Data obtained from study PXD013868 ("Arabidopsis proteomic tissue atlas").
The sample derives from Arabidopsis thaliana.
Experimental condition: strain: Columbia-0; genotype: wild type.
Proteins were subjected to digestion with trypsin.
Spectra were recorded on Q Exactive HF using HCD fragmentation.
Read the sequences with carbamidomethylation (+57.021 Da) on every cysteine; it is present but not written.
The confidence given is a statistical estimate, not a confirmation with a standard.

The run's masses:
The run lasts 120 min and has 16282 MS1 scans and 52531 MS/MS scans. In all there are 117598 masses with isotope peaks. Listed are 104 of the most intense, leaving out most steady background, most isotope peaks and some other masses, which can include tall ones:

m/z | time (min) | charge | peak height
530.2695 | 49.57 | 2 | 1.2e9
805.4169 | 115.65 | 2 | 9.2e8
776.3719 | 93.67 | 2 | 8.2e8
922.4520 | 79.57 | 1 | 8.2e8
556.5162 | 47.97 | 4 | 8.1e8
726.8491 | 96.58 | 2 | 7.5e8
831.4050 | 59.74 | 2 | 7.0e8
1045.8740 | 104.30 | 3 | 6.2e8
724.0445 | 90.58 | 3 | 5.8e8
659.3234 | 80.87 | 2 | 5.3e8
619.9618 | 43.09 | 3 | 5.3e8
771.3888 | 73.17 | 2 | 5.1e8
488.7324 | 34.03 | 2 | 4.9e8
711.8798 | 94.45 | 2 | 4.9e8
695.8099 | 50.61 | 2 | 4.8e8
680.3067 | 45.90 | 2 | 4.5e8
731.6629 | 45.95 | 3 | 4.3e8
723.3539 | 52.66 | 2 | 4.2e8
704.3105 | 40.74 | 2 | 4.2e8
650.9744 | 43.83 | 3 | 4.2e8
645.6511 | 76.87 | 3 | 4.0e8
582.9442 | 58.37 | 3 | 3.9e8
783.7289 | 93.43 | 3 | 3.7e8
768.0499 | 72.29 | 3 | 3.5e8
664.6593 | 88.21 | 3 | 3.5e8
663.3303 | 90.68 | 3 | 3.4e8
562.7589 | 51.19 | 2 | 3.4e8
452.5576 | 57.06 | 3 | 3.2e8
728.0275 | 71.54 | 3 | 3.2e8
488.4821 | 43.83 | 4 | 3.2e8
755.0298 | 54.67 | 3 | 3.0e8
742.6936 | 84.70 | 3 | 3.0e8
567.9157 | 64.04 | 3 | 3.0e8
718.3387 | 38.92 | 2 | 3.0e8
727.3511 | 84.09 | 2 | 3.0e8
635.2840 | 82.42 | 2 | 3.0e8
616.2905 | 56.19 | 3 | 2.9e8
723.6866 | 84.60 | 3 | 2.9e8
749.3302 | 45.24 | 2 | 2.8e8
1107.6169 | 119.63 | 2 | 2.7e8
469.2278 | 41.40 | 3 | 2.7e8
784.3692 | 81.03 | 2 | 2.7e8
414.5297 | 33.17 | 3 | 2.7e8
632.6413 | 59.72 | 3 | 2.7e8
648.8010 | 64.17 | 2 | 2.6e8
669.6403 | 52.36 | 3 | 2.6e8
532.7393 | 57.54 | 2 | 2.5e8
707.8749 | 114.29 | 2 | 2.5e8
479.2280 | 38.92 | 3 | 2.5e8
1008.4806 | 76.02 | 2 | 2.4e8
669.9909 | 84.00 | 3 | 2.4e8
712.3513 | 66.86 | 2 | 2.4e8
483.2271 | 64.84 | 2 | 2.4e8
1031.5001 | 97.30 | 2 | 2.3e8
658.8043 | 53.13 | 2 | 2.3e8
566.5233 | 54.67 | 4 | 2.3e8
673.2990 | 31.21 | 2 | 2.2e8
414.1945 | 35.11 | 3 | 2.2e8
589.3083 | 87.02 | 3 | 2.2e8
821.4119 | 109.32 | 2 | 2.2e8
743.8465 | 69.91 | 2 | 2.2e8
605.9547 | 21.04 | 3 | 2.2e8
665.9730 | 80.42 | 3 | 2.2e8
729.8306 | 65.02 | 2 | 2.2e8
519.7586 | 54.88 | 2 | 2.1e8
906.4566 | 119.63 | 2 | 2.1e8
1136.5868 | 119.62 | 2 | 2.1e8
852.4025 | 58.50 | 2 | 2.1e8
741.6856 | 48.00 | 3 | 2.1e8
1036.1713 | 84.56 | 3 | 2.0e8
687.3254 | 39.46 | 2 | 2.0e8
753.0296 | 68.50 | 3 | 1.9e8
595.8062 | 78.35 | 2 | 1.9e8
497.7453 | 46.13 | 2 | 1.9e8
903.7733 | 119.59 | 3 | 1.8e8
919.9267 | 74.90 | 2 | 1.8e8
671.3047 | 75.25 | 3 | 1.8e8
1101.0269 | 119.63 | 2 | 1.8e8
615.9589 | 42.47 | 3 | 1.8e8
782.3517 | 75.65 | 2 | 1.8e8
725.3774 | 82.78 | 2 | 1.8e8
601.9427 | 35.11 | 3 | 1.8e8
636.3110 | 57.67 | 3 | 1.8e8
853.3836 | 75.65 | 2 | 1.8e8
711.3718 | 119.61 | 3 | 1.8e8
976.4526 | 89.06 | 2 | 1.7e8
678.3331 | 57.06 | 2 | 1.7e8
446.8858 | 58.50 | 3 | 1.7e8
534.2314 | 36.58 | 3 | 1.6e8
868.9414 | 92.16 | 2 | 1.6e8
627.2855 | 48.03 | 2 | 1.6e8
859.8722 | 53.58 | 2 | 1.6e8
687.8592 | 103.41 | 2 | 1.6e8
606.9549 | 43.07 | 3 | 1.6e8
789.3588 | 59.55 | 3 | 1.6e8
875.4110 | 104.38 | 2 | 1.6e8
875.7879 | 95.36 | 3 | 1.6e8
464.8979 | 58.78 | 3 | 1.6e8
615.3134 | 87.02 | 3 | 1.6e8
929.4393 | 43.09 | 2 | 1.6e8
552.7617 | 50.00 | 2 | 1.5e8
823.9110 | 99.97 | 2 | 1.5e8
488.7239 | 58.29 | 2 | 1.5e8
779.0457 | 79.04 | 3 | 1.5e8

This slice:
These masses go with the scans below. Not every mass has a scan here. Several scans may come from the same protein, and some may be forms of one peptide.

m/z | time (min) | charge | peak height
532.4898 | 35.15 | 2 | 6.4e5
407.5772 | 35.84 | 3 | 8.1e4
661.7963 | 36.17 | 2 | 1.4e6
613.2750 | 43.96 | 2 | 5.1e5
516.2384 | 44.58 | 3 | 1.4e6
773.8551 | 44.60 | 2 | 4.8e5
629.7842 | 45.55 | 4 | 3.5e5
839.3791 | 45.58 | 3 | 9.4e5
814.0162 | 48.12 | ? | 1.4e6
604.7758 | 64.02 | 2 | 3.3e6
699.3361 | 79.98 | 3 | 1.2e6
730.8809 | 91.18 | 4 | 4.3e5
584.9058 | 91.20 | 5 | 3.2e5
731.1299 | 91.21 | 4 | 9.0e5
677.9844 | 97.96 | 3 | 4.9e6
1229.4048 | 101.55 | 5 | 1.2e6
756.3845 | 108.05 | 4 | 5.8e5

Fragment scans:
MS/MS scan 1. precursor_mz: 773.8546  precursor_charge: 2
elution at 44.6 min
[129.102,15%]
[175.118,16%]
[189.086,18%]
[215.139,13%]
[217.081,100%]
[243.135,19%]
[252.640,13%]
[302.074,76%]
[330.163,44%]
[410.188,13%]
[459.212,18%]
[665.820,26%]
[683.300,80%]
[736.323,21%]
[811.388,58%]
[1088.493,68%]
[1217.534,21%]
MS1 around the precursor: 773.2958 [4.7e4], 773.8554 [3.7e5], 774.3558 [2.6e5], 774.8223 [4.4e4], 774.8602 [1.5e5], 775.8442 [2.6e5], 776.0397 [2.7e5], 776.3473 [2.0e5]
What each peak is: 217.081 is b(2), 683.300 is y(5), 1088.493 is y(8), 811.388 is y(6), 330.163 is b(3), 665.820 is y(10)(2+), 736.323 is b(6), 1217.534 is y(9), 243.135 is int(EL), 189.086 is a(2), 459.212 is b(4), 175.118 is y(1), 215.139 is int(EL-CO)
Hits: {"SELENYKSEYER": "very strong"}
Source protein: Protein MICRORCHIDIA 6 (MORC6, Q56Y74)

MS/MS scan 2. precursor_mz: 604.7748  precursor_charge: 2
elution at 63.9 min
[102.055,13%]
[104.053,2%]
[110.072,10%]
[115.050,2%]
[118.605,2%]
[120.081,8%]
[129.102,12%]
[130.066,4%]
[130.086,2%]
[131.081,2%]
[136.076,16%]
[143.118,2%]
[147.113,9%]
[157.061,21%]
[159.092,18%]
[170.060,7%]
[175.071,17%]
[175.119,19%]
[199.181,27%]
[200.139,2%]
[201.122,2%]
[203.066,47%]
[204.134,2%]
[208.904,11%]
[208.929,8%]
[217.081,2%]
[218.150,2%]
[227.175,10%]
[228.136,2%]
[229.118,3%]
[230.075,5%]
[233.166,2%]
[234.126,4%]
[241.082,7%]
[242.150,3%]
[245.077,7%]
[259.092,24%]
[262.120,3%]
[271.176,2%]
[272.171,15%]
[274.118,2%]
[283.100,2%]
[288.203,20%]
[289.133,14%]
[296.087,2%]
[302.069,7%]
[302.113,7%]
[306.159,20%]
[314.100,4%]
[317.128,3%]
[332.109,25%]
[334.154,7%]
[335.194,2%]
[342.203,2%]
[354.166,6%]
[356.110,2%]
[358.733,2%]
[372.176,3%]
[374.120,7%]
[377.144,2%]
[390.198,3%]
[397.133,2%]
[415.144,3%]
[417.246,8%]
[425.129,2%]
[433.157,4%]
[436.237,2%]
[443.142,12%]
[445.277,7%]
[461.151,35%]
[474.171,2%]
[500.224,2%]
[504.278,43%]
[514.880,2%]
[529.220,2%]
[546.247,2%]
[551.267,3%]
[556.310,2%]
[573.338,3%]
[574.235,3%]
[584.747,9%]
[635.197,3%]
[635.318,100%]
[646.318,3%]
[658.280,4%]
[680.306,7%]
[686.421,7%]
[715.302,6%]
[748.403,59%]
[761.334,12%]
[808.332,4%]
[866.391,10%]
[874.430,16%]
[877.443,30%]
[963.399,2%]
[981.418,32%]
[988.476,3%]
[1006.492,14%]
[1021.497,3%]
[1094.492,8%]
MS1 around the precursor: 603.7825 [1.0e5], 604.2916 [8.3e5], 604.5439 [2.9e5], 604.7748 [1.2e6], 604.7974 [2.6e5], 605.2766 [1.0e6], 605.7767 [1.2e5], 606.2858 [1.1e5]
What each peak is: 635.318 is y(5), 748.403 is y(6), 203.066 is b(2), 504.278 is y(4), 461.151 is b(4), 877.443 is y(7), 332.109 is b(3), 259.092 is int(EE), 288.203 is y(2), 175.119 is y(1), 175.071 is a(2), 1006.492 is y(8), 102.055 is imm E, 443.142 is b(4)-H2O, 417.246 is y(3), 241.082 is int(EE-H2O), 374.120 is int(DEE), 245.077 is int(DE), 354.166 is int(EEI-H2O), 314.100 is b(3)-H2O, 433.157 is a(4), 988.476 is y(8)-H2O, 574.235 is b(5), 372.176 is int(EEI), 217.081 is int(SE), 356.110 is int(DEE-H2O), 104.053 is imm M, 271.176 is y(2)-NH3
Hits: {"SDEEIMSEIR": "very strong"}
Source protein: Cation/H(+) antiporter 18 (CHX18, Q9FFR9)

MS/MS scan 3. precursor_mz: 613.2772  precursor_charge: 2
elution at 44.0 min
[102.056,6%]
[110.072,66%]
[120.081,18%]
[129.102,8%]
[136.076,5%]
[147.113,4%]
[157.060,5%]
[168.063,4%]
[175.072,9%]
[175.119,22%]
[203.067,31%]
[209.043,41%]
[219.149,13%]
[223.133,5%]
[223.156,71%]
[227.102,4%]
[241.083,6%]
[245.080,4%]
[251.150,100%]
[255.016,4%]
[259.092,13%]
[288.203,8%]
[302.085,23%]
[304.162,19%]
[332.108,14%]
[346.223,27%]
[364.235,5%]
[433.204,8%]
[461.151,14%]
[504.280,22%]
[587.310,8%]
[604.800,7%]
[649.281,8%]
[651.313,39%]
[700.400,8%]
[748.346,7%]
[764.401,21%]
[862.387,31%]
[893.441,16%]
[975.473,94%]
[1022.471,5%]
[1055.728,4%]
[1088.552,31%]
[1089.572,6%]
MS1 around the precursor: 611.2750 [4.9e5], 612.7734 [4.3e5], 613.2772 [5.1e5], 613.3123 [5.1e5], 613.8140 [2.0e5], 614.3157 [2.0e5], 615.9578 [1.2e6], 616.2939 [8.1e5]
What each peak is: 651.313 is y(5), 203.067 is b(2), 175.119 is y(1), 504.280 is y(4), 764.401 is y(6), 893.441 is y(7), 332.108 is b(3), 461.151 is b(4), 175.072 is a(2), 288.203 is y(2), 700.400 is y(6)-CH4SO, 102.056 is imm E, 1022.471 is y(8)
Hits: {"SDEEIM(+15.99)SEIR selected as M+1": "very strong"}
Source protein: Cation/H(+) antiporter 18 (CHX18, Q9FFR9)

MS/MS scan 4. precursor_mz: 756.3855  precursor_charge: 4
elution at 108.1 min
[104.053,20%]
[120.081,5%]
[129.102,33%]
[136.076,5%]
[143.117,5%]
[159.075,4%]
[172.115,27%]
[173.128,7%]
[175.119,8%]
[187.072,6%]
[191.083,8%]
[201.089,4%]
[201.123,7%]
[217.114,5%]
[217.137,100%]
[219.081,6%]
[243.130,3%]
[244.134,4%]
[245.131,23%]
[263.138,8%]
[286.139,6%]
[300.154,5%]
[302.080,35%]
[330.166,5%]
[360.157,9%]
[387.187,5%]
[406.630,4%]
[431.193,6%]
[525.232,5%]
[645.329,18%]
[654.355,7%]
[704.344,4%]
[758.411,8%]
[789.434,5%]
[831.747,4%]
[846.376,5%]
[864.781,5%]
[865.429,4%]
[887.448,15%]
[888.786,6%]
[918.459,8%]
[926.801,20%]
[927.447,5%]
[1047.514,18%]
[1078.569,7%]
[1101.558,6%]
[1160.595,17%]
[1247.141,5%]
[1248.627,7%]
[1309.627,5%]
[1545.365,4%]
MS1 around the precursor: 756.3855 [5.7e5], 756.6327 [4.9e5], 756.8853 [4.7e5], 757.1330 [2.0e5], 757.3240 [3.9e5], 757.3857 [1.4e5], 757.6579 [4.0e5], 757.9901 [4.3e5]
What each peak is: 217.137 is a(2), 245.131 is b(2), 926.801 is y(24)(3+), 104.053 is imm M, 1047.514 is y(8), 1160.595 is y(9), 360.157 is b(3), 918.459 is y(7), 175.119 is y(1), 263.138 is int(VY), 201.123 is int(VT), 173.128 is int(VT-CO), 286.139 is int(DAV), 187.072 is int(DA), 431.193 is b(4), 136.076 is imm Y, 864.781 is y(22)(3+), 300.154 is int(IDA), 1247.141 is y(21)(2+), 387.187 is int(DAVT), 330.166 is y(5)-NH3(2+), 789.434 is y(6), 831.747 is y(21)(3+), 159.075 is int(DA-CO)
Hits: {"MIDAVTSDEDKVAPVYKLEEICDLLR": "strong"}
Source protein: Protein MODIFIED TRANSPORT TO THE VACUOLE 1 (MTV1, Q9C5H4)

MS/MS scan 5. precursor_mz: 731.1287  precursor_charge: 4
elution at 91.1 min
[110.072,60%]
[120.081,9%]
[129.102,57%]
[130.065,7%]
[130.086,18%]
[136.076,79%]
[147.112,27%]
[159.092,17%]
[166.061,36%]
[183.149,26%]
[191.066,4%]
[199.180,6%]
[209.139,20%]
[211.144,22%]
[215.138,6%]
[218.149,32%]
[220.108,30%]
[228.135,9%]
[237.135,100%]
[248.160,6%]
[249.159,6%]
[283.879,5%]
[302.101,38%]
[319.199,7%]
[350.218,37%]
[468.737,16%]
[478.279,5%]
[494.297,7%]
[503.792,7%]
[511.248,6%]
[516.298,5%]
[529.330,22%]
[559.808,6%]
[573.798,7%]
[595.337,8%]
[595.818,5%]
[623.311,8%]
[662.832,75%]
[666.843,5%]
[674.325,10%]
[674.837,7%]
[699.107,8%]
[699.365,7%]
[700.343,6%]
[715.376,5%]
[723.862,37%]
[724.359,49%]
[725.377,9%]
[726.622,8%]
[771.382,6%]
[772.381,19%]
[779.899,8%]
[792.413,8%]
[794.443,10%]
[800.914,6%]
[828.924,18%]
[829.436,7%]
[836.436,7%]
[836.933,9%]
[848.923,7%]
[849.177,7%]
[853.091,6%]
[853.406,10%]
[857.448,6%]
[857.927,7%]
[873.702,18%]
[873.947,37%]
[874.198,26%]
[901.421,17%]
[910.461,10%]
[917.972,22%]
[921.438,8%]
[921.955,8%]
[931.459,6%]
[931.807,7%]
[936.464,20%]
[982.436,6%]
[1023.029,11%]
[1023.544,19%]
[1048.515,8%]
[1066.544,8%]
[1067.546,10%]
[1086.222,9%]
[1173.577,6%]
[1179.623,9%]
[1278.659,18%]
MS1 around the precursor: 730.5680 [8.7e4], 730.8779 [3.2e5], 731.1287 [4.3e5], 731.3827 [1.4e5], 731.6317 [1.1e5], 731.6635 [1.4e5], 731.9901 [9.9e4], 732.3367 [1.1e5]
What each peak is: 136.076 is imm Y, 110.072 is imm H, 129.102 is y(1)-H2O, 147.112 is y(1), 529.330 is y(5), 211.144 is b(4)-NH3(2+), 130.086 is y(1)-NH3, 901.421 is y(15)(2+), 159.092 is imm W, 794.443 is y(7), 120.081 is imm F, 792.413 is b(14)(2+), 726.622 is p-NH3(4+), 319.199 is y(3), 503.792 is b(9)(2+), 931.459 is y(24)(3+), 248.160 is y(2), 595.818 is y(10)-H2O(2+)
Hits: {"KPLVFQVGHLGEDYEEWVHQPIATK selected as M+1": "strong"}
Source protein: Dihydroceramide fatty acyl 2-hydroxylase FAH1 (FAH1, O48916)

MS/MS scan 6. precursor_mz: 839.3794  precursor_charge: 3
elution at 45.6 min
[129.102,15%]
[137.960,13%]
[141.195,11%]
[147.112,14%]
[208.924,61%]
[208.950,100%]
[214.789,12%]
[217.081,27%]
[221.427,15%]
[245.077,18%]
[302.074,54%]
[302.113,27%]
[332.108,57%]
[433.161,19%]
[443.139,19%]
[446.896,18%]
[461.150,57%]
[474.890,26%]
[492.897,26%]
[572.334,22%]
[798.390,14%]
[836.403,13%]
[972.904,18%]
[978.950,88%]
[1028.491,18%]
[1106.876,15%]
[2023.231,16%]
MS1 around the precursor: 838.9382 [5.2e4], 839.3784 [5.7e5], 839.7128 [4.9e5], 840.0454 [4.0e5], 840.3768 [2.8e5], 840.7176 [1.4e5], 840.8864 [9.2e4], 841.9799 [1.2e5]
What each peak is: 978.950 is y(16)(2+), 461.150 is b(4), 332.108 is b(3), 217.081 is b(2), 572.334 is y(5), 443.139 is b(4)-H2O, 245.077 is int(DE), 1028.491 is y(17)(2+), 129.102 is y(1)-H2O, 147.112 is y(1), 798.390 is y(13)(2+)
Hits: {"TDDEVMTETRHEEENQPLQSK": "strong"}
Source protein: Chromatin assembly factor 1 subunit FAS2 (FAS2, Q9SXY1)

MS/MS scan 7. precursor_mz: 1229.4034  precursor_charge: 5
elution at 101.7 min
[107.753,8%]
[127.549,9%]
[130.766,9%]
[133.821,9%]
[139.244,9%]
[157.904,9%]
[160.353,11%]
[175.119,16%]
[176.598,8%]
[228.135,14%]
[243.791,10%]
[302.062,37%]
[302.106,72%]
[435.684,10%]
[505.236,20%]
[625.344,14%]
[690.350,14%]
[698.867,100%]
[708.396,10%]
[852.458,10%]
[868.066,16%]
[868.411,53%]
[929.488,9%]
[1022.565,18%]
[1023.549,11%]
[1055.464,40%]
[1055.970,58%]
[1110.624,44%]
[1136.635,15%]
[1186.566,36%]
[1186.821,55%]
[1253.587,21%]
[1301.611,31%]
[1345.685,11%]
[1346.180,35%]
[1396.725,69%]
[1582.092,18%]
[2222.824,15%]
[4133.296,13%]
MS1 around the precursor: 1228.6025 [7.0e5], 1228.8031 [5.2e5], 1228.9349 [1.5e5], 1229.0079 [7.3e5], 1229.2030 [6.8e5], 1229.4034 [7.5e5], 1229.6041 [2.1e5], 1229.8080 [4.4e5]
What each peak is: -
Hits: unidentified

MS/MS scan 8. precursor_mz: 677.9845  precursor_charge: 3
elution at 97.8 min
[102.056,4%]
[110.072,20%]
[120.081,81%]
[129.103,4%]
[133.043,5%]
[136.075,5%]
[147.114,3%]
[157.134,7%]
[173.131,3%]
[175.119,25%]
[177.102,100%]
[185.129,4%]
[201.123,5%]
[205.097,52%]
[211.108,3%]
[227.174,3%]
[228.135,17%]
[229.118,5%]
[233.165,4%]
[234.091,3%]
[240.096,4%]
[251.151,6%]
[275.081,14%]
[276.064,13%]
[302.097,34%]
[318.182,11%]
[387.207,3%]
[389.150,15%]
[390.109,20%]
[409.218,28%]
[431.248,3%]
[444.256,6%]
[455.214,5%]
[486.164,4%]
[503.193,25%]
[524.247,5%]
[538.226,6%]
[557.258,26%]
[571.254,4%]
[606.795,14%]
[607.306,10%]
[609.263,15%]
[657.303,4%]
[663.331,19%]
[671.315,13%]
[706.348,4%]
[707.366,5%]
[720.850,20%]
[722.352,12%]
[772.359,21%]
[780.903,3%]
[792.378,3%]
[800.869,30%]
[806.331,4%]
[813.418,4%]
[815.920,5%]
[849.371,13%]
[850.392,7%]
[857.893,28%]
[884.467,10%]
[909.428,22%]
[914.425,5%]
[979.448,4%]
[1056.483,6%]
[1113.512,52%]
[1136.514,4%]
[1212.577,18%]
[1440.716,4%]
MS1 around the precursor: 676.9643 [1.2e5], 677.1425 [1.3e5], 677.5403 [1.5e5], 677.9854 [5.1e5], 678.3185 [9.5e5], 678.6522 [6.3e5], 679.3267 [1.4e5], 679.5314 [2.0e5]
What each peak is: 177.102 is a(2), 120.081 is imm F, 205.097 is b(2), 1113.512 is y(9), 800.869 is y(13)(2+), 409.218 is y(3), 857.893 is y(14)(2+), 557.258 is y(9)(2+), 503.193 is int(LNCD), 175.119 is y(1), 909.428 is y(7), 772.359 is y(6), 390.109 is int(NCD), 720.850 is y(12)(2+), 110.072 is imm H, 663.331 is y(11)(2+), 1212.577 is y(10), 228.135 is int(LN), 389.150 is int(CDL), 606.795 is y(10)(2+), 275.081 is int(NC), 671.315 is y(5), 849.371 is y(14)-NH3(2+), 276.064 is int(CD), 318.182 is b(3), 1056.483 is y(8), 133.043 is imm C(cam), 136.075 is imm Y, 201.123 is int(DL-CO), 914.425 is y(15)(2+), 455.214 is y(7)(2+), 524.247 is y(4), 229.118 is int(DL), 979.448 is y(16)-NH3(2+), 1440.716 is y(12)
Hits: {"GFLNCDLVGFHTFDYAR": "very strong"}
Source protein: Probable alpha,alpha-trehalose-phosphate synthase [UDP-forming] 11 (TPS11, Q9ZV48)

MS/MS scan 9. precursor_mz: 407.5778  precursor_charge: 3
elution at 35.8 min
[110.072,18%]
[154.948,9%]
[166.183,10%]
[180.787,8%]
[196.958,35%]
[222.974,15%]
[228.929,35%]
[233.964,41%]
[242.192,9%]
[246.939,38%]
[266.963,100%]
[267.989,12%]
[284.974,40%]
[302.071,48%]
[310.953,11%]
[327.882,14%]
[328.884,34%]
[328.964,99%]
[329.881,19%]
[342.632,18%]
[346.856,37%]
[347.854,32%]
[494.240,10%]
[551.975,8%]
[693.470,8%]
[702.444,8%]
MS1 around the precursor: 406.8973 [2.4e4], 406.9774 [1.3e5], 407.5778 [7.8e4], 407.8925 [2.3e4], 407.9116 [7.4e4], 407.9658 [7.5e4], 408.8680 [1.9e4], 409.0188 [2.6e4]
What each peak is: -
Hits: no reliable match

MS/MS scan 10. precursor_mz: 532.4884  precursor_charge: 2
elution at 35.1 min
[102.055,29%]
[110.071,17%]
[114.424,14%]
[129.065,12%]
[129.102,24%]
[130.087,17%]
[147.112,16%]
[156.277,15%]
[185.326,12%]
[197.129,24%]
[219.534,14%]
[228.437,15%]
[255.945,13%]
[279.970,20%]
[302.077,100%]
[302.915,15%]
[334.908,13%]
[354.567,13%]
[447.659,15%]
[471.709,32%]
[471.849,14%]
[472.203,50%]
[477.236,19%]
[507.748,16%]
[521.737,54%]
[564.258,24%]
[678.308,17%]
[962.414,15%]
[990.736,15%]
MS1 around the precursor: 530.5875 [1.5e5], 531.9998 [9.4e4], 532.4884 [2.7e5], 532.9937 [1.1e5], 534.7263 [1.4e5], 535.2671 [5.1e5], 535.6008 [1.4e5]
What each peak is: -
Hits: no confident match

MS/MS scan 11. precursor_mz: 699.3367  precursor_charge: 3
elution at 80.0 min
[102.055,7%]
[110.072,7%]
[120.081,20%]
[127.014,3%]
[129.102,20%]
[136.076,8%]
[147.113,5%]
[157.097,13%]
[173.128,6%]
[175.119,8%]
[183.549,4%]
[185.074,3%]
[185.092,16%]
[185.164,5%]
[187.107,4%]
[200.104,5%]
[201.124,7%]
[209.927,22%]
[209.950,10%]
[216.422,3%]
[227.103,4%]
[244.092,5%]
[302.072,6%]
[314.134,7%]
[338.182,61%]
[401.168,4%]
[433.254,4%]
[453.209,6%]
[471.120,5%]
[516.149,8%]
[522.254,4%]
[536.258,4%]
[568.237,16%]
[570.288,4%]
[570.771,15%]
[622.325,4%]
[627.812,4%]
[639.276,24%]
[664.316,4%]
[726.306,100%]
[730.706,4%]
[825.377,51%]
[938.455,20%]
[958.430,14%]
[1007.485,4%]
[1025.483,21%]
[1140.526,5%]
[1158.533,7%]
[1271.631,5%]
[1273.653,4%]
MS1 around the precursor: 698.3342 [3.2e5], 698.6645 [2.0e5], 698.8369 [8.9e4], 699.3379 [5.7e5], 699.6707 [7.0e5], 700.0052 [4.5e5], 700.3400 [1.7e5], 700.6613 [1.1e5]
What each peak is: 726.306 is y(6), 338.182 is y(2), 825.377 is y(7), 639.276 is y(5), 1025.483 is y(9), 938.455 is y(8), 568.237 is y(4), 185.092 is b(2), 570.771 is b(10)-H2O(2+), 958.430 is b(8), 157.097 is a(2), 136.076 is imm Y, 175.119 is y(1), 102.055 is imm E, 1158.533 is b(10), 314.134 is b(3), 201.124 is int(LS), 453.209 is y(3), 173.128 is int(LS-CO), 1140.526 is b(10)-H2O, 1271.631 is b(11), 244.092 is int(DQ), 227.103 is int(PE), 627.812 is b(11)-NH3(2+), 536.258 is b(9)(2+), 1007.485 is y(9)-H2O, 187.107 is int(VS), 401.168 is b(4)
Hits: {"SPESWKDQLSLVSADDYR": "very strong"}
Source protein: Probable alpha,alpha-trehalose-phosphate synthase [UDP-forming] 11 (TPS11, Q9ZV48)

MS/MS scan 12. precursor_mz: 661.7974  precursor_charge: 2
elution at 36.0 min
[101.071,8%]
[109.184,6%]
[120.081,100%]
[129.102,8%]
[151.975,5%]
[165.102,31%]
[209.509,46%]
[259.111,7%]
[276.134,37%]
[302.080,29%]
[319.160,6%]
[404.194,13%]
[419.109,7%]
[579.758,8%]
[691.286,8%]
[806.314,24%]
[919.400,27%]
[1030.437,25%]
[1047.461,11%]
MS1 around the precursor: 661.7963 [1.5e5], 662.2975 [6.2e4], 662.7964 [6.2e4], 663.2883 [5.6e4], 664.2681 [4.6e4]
What each peak is: 120.081 is imm F, 276.134 is b(2), 919.400 is y(8), 1030.437 is y(9)-NH3, 806.314 is y(7), 404.194 is b(3), 1047.461 is y(9), 129.102 is y(1)-H2O, 101.071 is imm Q, 691.286 is y(6), 259.111 is b(2)-NH3, 319.160 is y(3)
Hits: {"FQQLDQDEDGK": "very strong"}
Source protein: EF-hand domain-containing protein (AXX17_At4g44130, A0A178V2T0)

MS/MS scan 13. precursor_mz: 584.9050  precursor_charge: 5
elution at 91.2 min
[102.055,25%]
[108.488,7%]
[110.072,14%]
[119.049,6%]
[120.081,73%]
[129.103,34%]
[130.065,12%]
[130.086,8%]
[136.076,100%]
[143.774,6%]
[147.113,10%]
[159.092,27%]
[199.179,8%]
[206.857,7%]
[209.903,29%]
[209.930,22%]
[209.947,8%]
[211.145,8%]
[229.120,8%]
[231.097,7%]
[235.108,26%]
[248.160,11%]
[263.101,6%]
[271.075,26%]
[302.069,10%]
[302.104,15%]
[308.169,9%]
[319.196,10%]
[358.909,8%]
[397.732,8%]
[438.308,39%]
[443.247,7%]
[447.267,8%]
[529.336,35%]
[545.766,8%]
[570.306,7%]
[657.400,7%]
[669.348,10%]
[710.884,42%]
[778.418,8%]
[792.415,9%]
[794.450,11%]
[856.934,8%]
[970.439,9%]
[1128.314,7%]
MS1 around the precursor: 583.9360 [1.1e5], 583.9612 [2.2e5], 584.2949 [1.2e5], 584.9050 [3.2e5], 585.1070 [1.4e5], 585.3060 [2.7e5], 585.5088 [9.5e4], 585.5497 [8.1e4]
What each peak is: 136.076 is imm Y, 120.081 is imm F, 710.884 is b(13)(2+), 438.308 is b(4), 529.336 is y(5), 129.103 is y(1)-H2O, 159.092 is imm W, 102.055 is imm E, 110.072 is imm H, 794.450 is y(7), 248.160 is y(2), 147.113 is y(1), 669.348 is y(11)(2+), 319.196 is y(3), 792.415 is b(14)(2+), 397.732 is y(7)(2+), 130.086 is y(1)-NH3, 447.267 is y(8)(2+), 211.145 is b(4)-NH3(2+), 856.934 is b(15)(2+), 657.400 is y(6)
Hits: {"KPLVFQVGHLGEDYEEWVHQPIATK": "strong"}
Source protein: Dihydroceramide fatty acyl 2-hydroxylase FAH1 (FAH1, O48916)

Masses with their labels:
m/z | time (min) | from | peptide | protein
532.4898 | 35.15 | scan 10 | not assigned | -
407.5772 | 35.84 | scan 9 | not assigned | -
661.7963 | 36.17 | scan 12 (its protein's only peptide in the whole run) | FQQLDQDEDGK | EF-hand domain-containing protein (A0A178V2T0) (rests on one peptide)
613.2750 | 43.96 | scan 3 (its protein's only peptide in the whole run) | SDEEIM(+15.99)SEIR selected as M+1 | CHX18 (rests on one peptide)
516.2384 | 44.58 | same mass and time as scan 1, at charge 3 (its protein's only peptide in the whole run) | SELENYKSEYER | MORC6 (rests on one peptide)
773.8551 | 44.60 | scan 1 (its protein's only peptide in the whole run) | SELENYKSEYER | MORC6 (rests on one peptide)
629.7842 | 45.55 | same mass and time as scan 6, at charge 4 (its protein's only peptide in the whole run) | TDDEVMTETRHEEENQPLQSK | FAS2 (rests on one peptide)
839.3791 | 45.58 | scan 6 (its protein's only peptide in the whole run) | TDDEVMTETRHEEENQPLQSK | FAS2 (rests on one peptide)
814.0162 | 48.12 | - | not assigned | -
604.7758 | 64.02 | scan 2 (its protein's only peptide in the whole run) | SDEEIMSEIR | CHX18 (rests on one peptide)
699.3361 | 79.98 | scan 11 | SPESWKDQLSLVSADDYR | TPS11
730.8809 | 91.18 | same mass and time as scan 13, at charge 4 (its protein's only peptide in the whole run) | KPLVFQVGHLGEDYEEWVHQPIATK | FAH1 (rests on one peptide)
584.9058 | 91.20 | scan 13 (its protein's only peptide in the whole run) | KPLVFQVGHLGEDYEEWVHQPIATK | FAH1 (rests on one peptide)
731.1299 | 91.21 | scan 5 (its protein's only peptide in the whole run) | KPLVFQVGHLGEDYEEWVHQPIATK selected as M+1 | FAH1 (rests on one peptide)
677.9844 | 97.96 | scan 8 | GFLNCDLVGFHTFDYAR | TPS11
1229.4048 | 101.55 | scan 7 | not assigned | -
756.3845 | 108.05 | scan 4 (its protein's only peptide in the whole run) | MIDAVTSDEDKVAPVYKLEEICDLLR | MTV1 (rests on one peptide)

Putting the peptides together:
- Scans 8 and 11: 2 peptides of Probable alpha,alpha-trehalose-phosphate synthase [UDP-forming] 11 (TPS11, Q9ZV48). These scans cover residues 2-19 and 242-258 of its 862 residues.